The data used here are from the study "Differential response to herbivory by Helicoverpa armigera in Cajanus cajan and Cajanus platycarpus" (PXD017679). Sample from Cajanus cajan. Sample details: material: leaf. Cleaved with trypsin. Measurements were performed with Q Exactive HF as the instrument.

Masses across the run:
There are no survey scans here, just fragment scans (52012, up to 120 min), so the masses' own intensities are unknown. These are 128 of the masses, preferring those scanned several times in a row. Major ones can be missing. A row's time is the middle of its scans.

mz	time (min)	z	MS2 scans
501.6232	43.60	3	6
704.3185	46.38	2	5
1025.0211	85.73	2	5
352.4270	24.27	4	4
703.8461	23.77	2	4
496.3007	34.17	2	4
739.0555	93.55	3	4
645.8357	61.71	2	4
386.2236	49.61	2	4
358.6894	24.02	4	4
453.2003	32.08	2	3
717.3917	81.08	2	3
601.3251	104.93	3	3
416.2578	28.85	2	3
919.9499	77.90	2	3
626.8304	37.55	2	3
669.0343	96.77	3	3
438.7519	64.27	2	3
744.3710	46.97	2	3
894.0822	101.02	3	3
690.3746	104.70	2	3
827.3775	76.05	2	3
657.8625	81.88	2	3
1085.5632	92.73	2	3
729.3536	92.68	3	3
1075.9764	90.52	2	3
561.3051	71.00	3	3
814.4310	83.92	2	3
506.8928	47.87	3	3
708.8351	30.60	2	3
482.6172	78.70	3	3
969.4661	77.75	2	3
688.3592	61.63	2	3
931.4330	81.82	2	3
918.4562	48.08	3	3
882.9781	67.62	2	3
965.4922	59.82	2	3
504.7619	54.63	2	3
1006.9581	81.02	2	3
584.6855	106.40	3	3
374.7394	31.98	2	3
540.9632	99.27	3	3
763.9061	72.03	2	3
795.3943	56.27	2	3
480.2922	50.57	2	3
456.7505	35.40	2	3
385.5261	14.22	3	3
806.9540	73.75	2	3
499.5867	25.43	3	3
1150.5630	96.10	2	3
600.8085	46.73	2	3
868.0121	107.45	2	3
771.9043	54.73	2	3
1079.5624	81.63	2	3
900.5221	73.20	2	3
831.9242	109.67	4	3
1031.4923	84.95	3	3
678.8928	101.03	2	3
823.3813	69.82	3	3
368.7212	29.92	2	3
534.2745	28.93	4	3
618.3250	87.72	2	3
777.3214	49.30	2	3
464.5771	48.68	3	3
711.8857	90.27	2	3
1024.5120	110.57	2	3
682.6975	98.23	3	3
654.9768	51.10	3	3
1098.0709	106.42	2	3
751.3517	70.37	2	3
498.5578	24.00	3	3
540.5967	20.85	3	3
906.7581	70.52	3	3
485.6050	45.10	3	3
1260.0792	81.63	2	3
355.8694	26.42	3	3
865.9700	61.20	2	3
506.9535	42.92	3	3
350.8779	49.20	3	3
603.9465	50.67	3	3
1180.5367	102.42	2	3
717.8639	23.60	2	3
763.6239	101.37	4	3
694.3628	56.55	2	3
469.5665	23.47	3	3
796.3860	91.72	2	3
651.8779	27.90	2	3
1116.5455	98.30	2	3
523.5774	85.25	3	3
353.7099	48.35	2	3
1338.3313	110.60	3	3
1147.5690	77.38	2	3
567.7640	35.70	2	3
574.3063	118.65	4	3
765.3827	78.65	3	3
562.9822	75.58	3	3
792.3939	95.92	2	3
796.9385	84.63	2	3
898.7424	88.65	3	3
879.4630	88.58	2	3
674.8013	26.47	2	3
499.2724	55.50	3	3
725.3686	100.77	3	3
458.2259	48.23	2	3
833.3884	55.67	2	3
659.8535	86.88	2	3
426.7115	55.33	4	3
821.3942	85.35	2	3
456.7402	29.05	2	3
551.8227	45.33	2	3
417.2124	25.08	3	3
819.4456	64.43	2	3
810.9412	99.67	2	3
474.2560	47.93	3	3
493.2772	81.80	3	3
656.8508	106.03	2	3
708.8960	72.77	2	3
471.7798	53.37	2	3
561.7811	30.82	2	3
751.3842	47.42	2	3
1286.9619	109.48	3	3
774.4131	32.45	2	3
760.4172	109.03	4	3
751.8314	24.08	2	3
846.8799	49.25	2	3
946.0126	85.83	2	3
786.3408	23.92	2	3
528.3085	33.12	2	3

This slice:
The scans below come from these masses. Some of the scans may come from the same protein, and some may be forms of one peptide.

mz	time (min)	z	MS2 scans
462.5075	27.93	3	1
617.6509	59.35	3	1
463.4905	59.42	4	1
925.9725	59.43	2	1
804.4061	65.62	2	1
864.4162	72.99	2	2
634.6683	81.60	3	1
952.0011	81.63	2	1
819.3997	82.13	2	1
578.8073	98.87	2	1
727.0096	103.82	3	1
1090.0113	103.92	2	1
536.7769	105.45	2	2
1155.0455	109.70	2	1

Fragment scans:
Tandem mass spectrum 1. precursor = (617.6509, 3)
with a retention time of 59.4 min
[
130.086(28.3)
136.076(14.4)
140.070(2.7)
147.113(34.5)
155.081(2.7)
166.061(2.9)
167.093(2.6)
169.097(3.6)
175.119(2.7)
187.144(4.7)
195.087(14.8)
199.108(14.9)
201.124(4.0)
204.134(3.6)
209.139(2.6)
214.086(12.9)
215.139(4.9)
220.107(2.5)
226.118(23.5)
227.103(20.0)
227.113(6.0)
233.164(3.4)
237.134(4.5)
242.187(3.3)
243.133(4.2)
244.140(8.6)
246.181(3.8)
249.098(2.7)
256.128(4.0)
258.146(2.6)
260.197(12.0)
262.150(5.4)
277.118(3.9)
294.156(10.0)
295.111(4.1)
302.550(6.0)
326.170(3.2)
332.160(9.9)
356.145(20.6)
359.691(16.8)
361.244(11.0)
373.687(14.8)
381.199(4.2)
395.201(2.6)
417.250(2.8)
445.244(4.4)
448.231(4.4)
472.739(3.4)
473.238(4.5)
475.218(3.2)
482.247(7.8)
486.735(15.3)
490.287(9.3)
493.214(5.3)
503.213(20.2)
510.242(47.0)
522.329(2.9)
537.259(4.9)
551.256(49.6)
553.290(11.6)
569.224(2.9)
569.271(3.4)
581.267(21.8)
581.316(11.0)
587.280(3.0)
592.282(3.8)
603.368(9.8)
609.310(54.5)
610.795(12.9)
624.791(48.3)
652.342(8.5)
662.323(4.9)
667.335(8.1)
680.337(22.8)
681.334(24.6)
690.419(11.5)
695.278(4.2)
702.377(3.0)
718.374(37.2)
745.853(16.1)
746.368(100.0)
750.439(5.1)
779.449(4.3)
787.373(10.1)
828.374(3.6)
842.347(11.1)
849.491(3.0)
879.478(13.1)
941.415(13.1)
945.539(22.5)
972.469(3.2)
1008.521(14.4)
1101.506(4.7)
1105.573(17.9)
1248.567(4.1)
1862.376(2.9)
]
Rank 1: SRHEVHPEEFIETLK 99%
Protein: Hydroxymethylglutaryl-CoA synthase (KK1_013566, A0A151TJL5)
Labelled peaks: 130.086 y1-NH3+; 147.113 y1+; 187.144 internal TL-CO; 199.108 internal PE-CO; 215.139 internal TL; 227.103 internal PE; 227.113 b2-NH3+; 237.134 y4-NH3++; 242.187 y2-H2O+; 243.133 internal IE; 244.140 b2+; 260.197 y2+; 277.118 internal EF; 356.145 internal PEE; 361.244 y3+; 373.687 b6++; 381.199 b3+; 482.247 a4+; 486.735 b8++; 490.287 y4+; 493.214 b4-NH3+; 503.213 internal PEEF; 510.242 b4+; 551.256 b9++; 553.290 y9++; 581.316 a5+; 592.282 b5-NH3+; 603.368 y5+; 609.310 b5+; 624.791 b10++; 681.334 b11++; 718.374 a6+; 745.853 b12++; 746.368 b6+; 750.439 y6+; 787.373 b13-H2O++; 879.478 y7+; 972.469 b8+; 1008.521 y8+; 1101.506 b9+; 1105.573 y9+; 1248.567 b10+
Another precursor seems to contribute: GHVTADVPQPGTPAYIVK (3+, m/z 617.33): 195.087 b2+; 246.181 y2+; 294.156 b3+; 395.201 b4+; 522.329 y4+; 581.267 b6+; 680.337 b7+; 690.419 y6+; 945.539 y9+

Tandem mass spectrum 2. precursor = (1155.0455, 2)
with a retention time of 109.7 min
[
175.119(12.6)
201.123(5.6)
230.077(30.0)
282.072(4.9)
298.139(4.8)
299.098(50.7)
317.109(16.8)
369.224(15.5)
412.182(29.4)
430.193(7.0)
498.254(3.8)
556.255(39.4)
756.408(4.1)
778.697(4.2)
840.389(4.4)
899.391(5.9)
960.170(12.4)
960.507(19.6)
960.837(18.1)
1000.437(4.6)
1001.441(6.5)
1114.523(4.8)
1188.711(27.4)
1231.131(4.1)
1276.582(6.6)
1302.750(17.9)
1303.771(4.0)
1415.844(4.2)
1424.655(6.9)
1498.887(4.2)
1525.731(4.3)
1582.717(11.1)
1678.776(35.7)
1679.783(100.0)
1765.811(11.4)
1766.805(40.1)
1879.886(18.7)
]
Rank 1: NDSLLSPGTFYLTEVDSMYR picked at isotope +1 99%
Protein: Hydroxymethylglutaryl-CoA synthase (KK1_013566, A0A151TJL5)
Labelled peaks: 175.119 y1+; 201.123 internal SL; 230.077 b2+; 299.098 b3-H2O+; 317.109 b3+; 412.182 b4-H2O+; 430.193 b4+; 556.255 y4+; 899.391 y7+; 1000.437 y8+; 1001.441 y8+ 13C; 1276.582 y10+; 1678.776 y14+; 1679.783 y14+ 13C; 1765.811 y15+; 1766.805 y15+ 13C

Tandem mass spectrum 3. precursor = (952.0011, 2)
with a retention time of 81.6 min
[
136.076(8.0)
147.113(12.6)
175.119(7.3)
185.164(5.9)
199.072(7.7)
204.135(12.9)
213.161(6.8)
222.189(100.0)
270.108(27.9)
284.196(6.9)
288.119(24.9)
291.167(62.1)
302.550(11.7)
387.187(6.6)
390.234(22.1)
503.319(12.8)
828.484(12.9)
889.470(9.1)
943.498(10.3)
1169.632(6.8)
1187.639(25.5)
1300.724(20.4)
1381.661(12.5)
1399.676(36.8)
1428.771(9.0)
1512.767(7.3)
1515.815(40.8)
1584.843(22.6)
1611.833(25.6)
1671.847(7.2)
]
Rank 1: ESAVSQLNALRDDIVSGK picked at isotope +1 99%
Protein: Peptidyl-prolyl cis-trans isomerase (KK1_038818, A0A151RBA7)
Labelled peaks: 147.113 y1+; 185.164 internal IV-CO; 199.072 b2-H2O+; 204.135 y2+; 213.161 internal IV; 270.108 b3-H2O+; 288.119 b3+; 291.167 y3+; 387.187 b4+; 390.234 y4+; 503.319 y5+; 889.470 y8+; 1169.632 b11+; 1187.639 y11+; 1300.724 y12+; 1381.661 b13-H2O+; 1399.676 b13+; 1428.771 y13+; 1512.767 b14+; 1515.815 y14+; 1611.833 b15+

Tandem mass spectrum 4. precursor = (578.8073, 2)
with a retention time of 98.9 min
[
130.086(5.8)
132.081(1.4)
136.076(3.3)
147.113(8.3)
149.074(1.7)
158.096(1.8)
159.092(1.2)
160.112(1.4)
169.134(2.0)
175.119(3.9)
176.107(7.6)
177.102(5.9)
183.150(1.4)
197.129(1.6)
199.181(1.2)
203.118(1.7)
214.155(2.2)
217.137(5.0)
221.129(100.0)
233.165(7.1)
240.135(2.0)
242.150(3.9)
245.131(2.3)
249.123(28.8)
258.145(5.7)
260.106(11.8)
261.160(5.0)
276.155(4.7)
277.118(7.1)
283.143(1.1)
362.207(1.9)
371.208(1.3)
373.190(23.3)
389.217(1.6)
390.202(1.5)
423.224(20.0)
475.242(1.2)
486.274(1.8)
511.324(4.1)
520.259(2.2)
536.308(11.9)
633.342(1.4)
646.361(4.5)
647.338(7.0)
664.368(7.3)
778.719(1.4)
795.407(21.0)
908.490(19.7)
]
Rank 1: TFLMQIFEK 99%
Protein: Hydroxymethylglutaryl-CoA synthase (KK1_013566, A0A151TJL5)
Labelled peaks: 130.086 y1-NH3+; 147.113 y1+; 214.155 internal QI-CO; 217.137 internal LM-CO; 221.129 a2+; 233.165 internal FL-CO; 242.150 internal QI; 245.131 internal LM; 249.123 b2+; 258.145 y2-H2O+; 260.106 internal MQ; 261.160 internal FL; 276.155 y2+; 277.118 internal FE; 362.207 b3+; 373.190 internal LMQ; 389.217 internal QIF; 390.202 internal IFE; 423.224 y3+; 475.242 b4-H2O+; 486.274 internal LMQI; 520.259 internal FLMQ; 536.308 y4+; 646.361 y5-H2O+; 647.338 y5-NH3+; 664.368 y5+; 795.407 y6+; 908.490 y7+

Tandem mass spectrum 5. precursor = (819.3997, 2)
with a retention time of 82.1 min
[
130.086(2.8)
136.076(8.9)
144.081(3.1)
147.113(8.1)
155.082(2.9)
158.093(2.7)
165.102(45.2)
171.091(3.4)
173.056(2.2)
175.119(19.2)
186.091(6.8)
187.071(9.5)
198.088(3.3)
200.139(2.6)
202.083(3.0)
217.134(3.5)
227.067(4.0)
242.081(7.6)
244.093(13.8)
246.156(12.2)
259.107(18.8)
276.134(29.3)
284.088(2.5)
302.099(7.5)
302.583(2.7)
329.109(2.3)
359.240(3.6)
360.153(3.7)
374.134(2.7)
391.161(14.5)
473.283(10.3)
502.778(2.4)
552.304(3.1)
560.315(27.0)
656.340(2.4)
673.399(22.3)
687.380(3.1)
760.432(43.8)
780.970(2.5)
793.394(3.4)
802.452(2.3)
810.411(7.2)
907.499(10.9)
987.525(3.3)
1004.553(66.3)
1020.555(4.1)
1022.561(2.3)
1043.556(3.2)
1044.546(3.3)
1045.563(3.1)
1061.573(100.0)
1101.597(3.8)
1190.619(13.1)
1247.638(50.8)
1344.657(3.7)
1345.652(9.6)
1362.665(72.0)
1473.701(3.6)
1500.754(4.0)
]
Rank 1: FQDGEGPFSLSNIAR 99%
Protein: Hydroxymethylglutaryl-CoA synthase (KK1_013566, A0A151TJL5)
Labelled peaks: 155.082 internal GP; 158.093 y1-NH3+; 173.056 internal DG; 175.119 y1+; 187.071 internal GE; 202.083 internal SN; 244.093 internal QD; 246.156 y2+; 259.107 b2-NH3+; 276.134 b2+; 284.088 internal DGE-H2O; 302.099 internal DGE; 359.240 y3+; 374.134 b3-NH3+; 391.161 b3+; 473.283 y4+; 502.778 y9++; 560.315 y5+; 673.399 y6+; 760.432 y7+; 907.499 y8+; 987.525 y9-NH3+; 1004.553 y9+; 1043.556 y10-H2O+; 1044.546 y10-NH3+; 1061.573 y10+; 1190.619 y11+; 1247.638 y12+; 1344.657 y13-H2O+; 1362.665 y13+; 1473.701 y14-NH3+

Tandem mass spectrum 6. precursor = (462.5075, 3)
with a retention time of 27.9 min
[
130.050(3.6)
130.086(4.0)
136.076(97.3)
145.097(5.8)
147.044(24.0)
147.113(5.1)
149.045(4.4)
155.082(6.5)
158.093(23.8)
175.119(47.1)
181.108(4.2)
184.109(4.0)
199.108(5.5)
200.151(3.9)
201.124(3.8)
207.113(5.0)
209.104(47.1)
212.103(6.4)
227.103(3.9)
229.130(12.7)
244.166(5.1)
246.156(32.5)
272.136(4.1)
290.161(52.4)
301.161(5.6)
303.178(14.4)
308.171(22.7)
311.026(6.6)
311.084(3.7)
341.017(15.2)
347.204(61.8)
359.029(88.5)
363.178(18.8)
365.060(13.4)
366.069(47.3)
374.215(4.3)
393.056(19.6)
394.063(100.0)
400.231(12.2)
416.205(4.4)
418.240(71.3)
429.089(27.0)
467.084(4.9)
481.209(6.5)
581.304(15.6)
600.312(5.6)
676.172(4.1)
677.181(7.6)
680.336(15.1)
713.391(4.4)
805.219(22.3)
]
Rank 1: unassigned

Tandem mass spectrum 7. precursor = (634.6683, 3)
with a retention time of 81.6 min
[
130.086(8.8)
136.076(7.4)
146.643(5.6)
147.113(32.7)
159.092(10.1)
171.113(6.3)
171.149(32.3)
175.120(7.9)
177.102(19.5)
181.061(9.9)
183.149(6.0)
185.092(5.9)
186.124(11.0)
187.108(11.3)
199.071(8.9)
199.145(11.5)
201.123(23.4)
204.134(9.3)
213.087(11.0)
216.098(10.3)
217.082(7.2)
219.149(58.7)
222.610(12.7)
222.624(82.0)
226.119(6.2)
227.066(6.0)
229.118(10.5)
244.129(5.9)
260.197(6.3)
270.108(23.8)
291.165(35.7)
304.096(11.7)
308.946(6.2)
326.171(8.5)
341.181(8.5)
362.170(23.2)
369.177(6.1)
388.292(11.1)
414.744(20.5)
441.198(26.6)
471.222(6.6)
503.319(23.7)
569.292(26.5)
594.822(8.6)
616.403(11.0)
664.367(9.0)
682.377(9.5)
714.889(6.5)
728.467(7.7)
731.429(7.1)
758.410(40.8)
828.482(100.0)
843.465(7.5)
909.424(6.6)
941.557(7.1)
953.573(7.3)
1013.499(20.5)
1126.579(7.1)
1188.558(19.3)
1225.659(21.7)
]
Rank 1: ESAVSQLNALRDDIVSGK 90%
Protein: Peptidyl-prolyl cis-trans isomerase (KK1_038818, A0A151RBA7)
Labelled peaks: 130.086 y1-NH3+; 147.113 y1+; 186.124 y2-H2O+; 187.108 y2-NH3+; 199.071 b2-H2O+; 204.134 y2+; 217.082 b2+; 226.119 internal VSG-H2O; 244.129 internal VSG; 270.108 b3-H2O+; 291.165 y3+; 369.177 b4-H2O+; 503.319 y5+; 714.889 y13++; 758.410 y14++; 843.465 y16++

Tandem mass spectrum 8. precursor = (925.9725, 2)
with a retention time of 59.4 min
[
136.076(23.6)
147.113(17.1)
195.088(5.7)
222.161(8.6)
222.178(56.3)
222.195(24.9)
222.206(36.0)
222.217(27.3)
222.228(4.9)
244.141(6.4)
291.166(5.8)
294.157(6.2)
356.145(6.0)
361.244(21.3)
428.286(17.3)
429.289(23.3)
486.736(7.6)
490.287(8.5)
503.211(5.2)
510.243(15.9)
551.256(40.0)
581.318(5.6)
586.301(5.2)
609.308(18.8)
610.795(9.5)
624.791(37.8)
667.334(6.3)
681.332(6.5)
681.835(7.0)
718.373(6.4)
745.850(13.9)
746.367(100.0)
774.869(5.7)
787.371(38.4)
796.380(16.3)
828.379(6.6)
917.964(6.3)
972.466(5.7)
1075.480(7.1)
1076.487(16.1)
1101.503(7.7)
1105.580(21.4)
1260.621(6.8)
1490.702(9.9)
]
Same neutral mass as scan 1, at another charge and at about the same time. The peaks in common include that scan's b9++, b10++, b11++, b12++, y1+, y3+, y4+ and y9+.
Rank 1: SRHEVHPEEFIETLK 99%
Protein: Hydroxymethylglutaryl-CoA synthase (KK1_013566, A0A151TJL5)
Labelled peaks: 147.113 y1+; 244.141 b2+; 356.145 internal PEE; 361.244 y3+; 486.736 b8++; 490.287 y4+; 503.211 internal PEEF; 510.243 b4+; 551.256 b9++; 581.318 a5+; 609.308 b5+; 624.791 b10++; 681.332 b11++; 681.835 b11++ 13C; 718.373 a6+; 745.850 b12++; 746.367 b6+; 787.371 b13-H2O++; 796.380 b13++; 972.466 b8+; 1101.503 b9+; 1105.580 y9+; 1490.702 b12+

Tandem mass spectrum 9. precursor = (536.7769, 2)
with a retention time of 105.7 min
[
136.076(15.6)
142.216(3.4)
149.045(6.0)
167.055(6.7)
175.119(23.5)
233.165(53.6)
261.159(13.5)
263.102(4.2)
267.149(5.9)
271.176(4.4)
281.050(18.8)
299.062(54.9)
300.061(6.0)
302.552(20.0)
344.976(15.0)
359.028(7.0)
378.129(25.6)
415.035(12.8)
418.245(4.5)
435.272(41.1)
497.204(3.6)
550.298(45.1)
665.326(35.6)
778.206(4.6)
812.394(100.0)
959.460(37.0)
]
Rank 1: LFFDDFLR 99%
Protein: Hydroxymethylglutaryl-CoA synthase (KK1_013566, A0A151TJL5)
Labelled peaks: 175.119 y1+; 233.165 a2+; 261.159 b2+; 263.102 internal FD; 271.176 y2-NH3+; 378.129 internal FDD; 418.245 y3-NH3+; 435.272 y3+; 550.298 y4+; 665.326 y5+; 812.394 y6+; 959.460 y7+

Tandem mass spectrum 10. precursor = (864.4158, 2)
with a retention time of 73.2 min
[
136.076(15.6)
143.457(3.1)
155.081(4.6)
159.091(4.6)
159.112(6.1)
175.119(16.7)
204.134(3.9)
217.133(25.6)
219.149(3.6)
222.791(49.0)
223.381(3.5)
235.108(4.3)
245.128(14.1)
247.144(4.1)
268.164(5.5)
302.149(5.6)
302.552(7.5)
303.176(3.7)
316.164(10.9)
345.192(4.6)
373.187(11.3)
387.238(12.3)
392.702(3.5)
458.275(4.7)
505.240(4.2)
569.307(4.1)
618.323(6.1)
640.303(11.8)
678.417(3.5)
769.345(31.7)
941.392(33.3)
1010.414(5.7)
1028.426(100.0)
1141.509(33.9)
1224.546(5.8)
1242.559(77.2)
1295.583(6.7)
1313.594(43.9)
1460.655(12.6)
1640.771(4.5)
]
Rank 1: LGPFATLSGDESYQSR 99%
Protein: Hydroxymethylglutaryl-CoA synthase (KK1_013566, A0A151TJL5)
Labelled peaks: 136.076 imm Y; 155.081 internal GP; 175.119 y1+; 217.133 internal PF-CO; 245.128 internal PF; 268.164 b3+; 302.149 internal GPF; 316.164 internal PFA; 373.187 internal GPFA; 569.307 b6-H2O+; 640.303 y5+; 769.345 y6+; 941.392 y8+; 1010.414 y9-H2O+; 1028.426 y9+; 1141.509 y10+; 1224.546 y11-H2O+; 1242.559 y11+; 1295.583 y12-H2O+; 1313.594 y12+; 1460.655 y13+

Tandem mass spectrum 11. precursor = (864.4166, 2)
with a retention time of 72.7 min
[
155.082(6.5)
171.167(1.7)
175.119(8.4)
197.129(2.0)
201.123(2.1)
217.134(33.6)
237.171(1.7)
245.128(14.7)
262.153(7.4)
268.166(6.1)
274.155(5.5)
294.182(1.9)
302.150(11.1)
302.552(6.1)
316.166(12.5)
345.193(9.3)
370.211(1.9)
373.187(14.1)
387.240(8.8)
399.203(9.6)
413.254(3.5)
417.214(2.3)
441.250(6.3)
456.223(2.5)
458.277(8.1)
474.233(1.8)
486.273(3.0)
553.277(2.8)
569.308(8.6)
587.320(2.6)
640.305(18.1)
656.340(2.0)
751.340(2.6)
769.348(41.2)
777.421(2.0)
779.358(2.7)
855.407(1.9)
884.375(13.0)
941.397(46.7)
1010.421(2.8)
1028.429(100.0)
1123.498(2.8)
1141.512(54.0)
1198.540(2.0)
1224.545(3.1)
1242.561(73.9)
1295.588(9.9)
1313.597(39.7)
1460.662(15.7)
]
The same precursor as scan 10. The peaks in common include that scan's y5+, y6+, y8+, y9+, y10+, y11+, y12+ and y13+.
Rank 1: LGPFATLSGDESYQSR 99%
Protein: Hydroxymethylglutaryl-CoA synthase (KK1_013566, A0A151TJL5)
Labelled peaks: 155.082 internal GP; 175.119 y1+; 201.123 internal LS; 217.134 internal PF-CO; 245.128 internal PF; 262.153 y2+; 268.166 b3+; 302.150 internal GPF; 316.166 internal PFA; 373.187 y3-NH3+; 417.214 internal PFAT; 458.277 a5+; 486.273 b5+; 553.277 y4+; 569.308 b6-H2O+; 587.320 b6+; 640.305 y5+; 751.340 y6-H2O+; 769.348 y6+; 779.358 y14++; 855.407 precursor-H2O++; 884.375 y7+; 941.397 y8+; 1010.421 y9-H2O+; 1028.429 y9+; 1123.498 y10-H2O+; 1141.512 y10+; 1224.545 y11-H2O+; 1242.561 y11+; 1295.588 y12-H2O+; 1313.597 y12+; 1460.662 y13+

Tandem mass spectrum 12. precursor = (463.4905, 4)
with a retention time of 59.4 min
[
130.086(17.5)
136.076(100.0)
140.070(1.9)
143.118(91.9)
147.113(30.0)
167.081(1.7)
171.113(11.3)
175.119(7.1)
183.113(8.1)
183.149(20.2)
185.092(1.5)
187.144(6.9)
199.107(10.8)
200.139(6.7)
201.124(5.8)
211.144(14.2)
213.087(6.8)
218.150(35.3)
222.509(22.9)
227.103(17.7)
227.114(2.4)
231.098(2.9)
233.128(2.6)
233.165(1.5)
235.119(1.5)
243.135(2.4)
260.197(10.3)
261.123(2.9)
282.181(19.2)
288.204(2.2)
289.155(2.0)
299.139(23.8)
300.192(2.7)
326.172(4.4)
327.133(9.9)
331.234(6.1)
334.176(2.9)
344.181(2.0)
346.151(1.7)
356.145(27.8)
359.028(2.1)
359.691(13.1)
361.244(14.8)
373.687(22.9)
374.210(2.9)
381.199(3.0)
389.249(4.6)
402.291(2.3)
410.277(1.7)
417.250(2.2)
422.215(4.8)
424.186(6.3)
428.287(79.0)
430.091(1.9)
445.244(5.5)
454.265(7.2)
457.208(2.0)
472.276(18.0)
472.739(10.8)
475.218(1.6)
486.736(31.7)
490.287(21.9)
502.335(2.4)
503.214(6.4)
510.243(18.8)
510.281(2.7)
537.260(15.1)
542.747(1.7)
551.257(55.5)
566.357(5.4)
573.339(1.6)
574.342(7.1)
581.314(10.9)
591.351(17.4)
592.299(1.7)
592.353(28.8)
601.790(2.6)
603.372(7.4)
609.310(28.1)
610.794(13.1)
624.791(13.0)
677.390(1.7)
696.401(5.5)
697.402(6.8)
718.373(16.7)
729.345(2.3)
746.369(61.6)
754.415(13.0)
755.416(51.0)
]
Same neutral mass as scan 1, at another charge and at about the same time. Shared peaks include scan 1's b8++, b9++, b10++, y1+, y2+, y3+, y4+ and y5+.
Rank 1: SRHEVHPEEFIETLK 99%
Protein: Hydroxymethylglutaryl-CoA synthase (KK1_013566, A0A151TJL5)
Labelled peaks: 130.086 y1-NH3+; 147.113 y1+; 227.114 b2-NH3+; 260.197 y2+; 326.172 internal IET-H2O; 344.181 internal IET; 356.145 internal PEE; 361.244 y3+; 373.687 b6++; 381.199 b3+; 422.215 b7++; 472.276 y4-H2O+; 486.736 b8++; 490.287 y4+; 503.214 internal PEEF; 510.243 b4+; 542.747 b9-NH3++; 551.257 b9++; 581.314 a5+; 603.372 y5+; 609.310 b5+; 624.791 b10++; 718.373 a6+; 729.345 b6-NH3+; 746.369 b6+

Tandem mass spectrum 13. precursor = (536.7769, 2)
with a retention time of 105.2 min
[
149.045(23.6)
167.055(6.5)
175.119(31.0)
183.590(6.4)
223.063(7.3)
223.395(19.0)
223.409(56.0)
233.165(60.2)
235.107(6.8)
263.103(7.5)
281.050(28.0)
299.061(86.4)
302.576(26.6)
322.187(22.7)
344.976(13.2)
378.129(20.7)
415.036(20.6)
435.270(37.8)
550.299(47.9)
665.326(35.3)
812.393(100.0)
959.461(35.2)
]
The same precursor as scan 9. Recurring here: that scan's y1+, y3+, y4+, y5+, y6+ and y7+.
Rank 1: LFFDDFLR 99%
Protein: Hydroxymethylglutaryl-CoA synthase (KK1_013566, A0A151TJL5)
Labelled peaks: 175.119 y1+; 233.165 a2+; 235.107 internal FD-CO; 263.103 internal FD; 378.129 internal FDD; 435.270 y3+; 550.299 y4+; 665.326 y5+; 812.393 y6+; 959.461 y7+

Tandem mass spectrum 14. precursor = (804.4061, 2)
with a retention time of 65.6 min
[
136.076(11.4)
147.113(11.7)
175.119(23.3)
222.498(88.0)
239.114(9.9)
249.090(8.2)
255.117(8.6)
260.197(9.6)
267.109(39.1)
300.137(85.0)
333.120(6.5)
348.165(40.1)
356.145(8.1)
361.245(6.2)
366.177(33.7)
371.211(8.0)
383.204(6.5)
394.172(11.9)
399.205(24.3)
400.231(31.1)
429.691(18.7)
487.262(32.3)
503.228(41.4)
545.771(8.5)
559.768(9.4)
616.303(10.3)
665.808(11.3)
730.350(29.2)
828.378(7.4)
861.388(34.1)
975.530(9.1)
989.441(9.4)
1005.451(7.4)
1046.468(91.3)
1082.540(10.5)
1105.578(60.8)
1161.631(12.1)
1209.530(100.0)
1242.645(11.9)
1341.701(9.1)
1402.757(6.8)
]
Against scan 8, this peptide measures about 243.13 Da lighter. Shared peaks include that scan's y1+, y3+ and y9+. Shifted by that mass, divided by the ion's charge: that scan's b4+ to 267.109 (b2+ here), b5+ to 366.177 (b3+ here), b9++ to 429.691 (b7++ here), b11++ to 559.768 (b9++ here).
Rank 1: HEVHPEEFIETLK 99%
Protein: Hydroxymethylglutaryl-CoA synthase (KK1_013566, A0A151TJL5)
Labelled peaks: 147.113 y1+; 239.114 a2+; 260.197 y2+; 267.109 b2+; 348.165 b3-H2O+; 356.145 internal PEE; 361.245 y3+; 366.177 b3+; 429.691 b7++; 559.768 b9++; 665.808 b11-H2O++; 1005.451 b8+; 1105.578 y9+; 1242.645 y10+; 1341.701 y11+

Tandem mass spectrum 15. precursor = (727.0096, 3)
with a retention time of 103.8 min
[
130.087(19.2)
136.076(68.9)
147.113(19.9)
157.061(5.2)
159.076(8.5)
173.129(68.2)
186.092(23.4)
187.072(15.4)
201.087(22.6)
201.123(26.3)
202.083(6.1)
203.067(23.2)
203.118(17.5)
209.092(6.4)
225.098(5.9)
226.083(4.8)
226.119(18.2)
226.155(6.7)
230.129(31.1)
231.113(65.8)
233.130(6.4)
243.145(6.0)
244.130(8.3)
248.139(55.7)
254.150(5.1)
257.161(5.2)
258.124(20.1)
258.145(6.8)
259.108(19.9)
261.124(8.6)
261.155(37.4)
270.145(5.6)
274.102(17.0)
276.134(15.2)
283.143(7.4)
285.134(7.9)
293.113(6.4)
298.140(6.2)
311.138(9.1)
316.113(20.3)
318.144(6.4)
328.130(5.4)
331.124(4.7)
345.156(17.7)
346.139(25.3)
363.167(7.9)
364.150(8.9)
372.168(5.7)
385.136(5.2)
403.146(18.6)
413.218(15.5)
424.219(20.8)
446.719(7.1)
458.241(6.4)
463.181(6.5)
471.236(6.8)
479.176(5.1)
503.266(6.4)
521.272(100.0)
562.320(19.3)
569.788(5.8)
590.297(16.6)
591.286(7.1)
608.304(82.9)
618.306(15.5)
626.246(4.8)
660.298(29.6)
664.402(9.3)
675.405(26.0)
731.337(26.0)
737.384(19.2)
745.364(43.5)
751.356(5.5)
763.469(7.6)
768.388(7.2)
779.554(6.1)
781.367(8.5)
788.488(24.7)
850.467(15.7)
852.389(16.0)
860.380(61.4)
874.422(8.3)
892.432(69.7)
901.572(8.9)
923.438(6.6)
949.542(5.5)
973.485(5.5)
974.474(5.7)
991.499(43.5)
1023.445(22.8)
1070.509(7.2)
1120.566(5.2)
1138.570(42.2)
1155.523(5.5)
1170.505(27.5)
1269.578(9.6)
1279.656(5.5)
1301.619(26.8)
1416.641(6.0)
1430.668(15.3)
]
Rank 1: QFSLSDAEYFVFHSPYNK 70%; QFSISDAEYFVFHSPYNK 30%
These differ only by I and L, which have the same mass.
Protein: Hydroxymethylglutaryl-CoA synthase (KK1_013566, A0A151TJL5)
Labelled peaks, assuming the first: 130.087 y1-NH3+; 136.076 imm Y; 147.113 y1+; 159.076 internal DA-CO; 173.129 internal SL-CO; 187.072 internal DA; 201.087 internal AE; 201.123 internal SL; 203.067 internal SD; 225.098 internal HS; 233.130 internal PY-CO; 243.145 y2-H2O+; 244.130 y2-NH3+; 248.139 a2+; 258.124 b2-H2O+; 259.108 b2-NH3+; 261.124 internal PY; 261.155 y2+; 274.102 internal SDA; 276.134 b2+; 283.143 internal YF-CO; 285.134 internal FH; 293.113 internal EY; 311.138 internal YF; 316.113 internal DAE; 345.156 b3-H2O+; 346.139 b3-NH3+; 363.167 b3+; 364.150 internal AEY; 372.168 internal FHS; 403.146 internal SDAE; 424.219 y3+; 446.719 y7++; 458.241 b4-H2O+; 471.236 internal VFHS; 479.176 internal DAEY; 521.272 y4+; 569.788 y9++; 590.297 y5-H2O+; 608.304 y5+; 660.298 b6-H2O+; 731.337 b7-H2O+; 745.364 y6+; 751.356 y12++; 852.389 y14++; 860.380 b8-H2O+; 874.422 y7-H2O+; 892.432 y7+; 973.485 y8-H2O+; 974.474 y8-NH3+; 991.499 y8+; 1023.445 b9-H2O+; 1120.566 y9-H2O+; 1138.570 y9+; 1170.505 b10-H2O+; 1269.578 b11-H2O+; 1416.641 b12-H2O+; 1430.668 y11+

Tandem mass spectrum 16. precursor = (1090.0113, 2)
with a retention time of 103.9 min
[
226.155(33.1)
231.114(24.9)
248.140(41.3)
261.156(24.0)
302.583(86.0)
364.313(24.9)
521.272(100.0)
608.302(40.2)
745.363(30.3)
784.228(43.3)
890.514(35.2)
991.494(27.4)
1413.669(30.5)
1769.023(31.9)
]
Rank 1: QFSLSDAEYFVFHSPYNK 60%; QFSISDAEYFVFHSPYNK 25%
These differ only by I and L, which have the same mass.
Protein: Hydroxymethylglutaryl-CoA synthase (KK1_013566, A0A151TJL5)
Labelled peaks, assuming the first: 248.140 a2+; 261.156 y2+; 521.272 y4+; 608.302 y5+; 745.363 y6+; 991.494 y8+

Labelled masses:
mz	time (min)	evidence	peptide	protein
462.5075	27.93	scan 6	unknown	-
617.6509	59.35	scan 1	SRHEVHPEEFIETLK	Hydroxymethylglutaryl-CoA synthase (A0A151TJL5)
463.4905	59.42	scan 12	SRHEVHPEEFIETLK	Hydroxymethylglutaryl-CoA synthase (A0A151TJL5)
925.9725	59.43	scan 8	SRHEVHPEEFIETLK	Hydroxymethylglutaryl-CoA synthase (A0A151TJL5)
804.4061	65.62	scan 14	HEVHPEEFIETLK	Hydroxymethylglutaryl-CoA synthase (A0A151TJL5)
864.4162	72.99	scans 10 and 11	LGPFATLSGDESYQSR	Hydroxymethylglutaryl-CoA synthase (A0A151TJL5)
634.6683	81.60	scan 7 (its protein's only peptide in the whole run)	ESAVSQLNALRDDIVSGK	Peptidyl-prolyl cis-trans isomerase (A0A151RBA7) (rests on one peptide)
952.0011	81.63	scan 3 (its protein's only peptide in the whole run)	ESAVSQLNALRDDIVSGK picked at isotope +1	Peptidyl-prolyl cis-trans isomerase (A0A151RBA7) (rests on one peptide)
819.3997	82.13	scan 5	FQDGEGPFSLSNIAR	Hydroxymethylglutaryl-CoA synthase (A0A151TJL5)
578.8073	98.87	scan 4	TFLMQIFEK	Hydroxymethylglutaryl-CoA synthase (A0A151TJL5)
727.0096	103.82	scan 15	QFSLSDAEYFVFHSPYNK (I or L uncertain)	Hydroxymethylglutaryl-CoA synthase (A0A151TJL5)
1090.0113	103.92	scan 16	QFSLSDAEYFVFHSPYNK (I or L uncertain)	Hydroxymethylglutaryl-CoA synthase (A0A151TJL5)
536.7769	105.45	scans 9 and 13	LFFDDFLR	Hydroxymethylglutaryl-CoA synthase (A0A151TJL5)
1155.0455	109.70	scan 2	NDSLLSPGTFYLTEVDSMYR picked at isotope +1	Hydroxymethylglutaryl-CoA synthase (A0A151TJL5)

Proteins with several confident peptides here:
- Scans 1, 2, 4, 5, 8, 9, 10, 11, 12, 13, 14, 15 and 16: 8 peptides of Hydroxymethylglutaryl-CoA synthase (KK1_013566, A0A151TJL5). These scans cover residues 94-102, 235-252, 261-268, 281-296, 370-384, 394-408 and 424-443 of its 467 residues.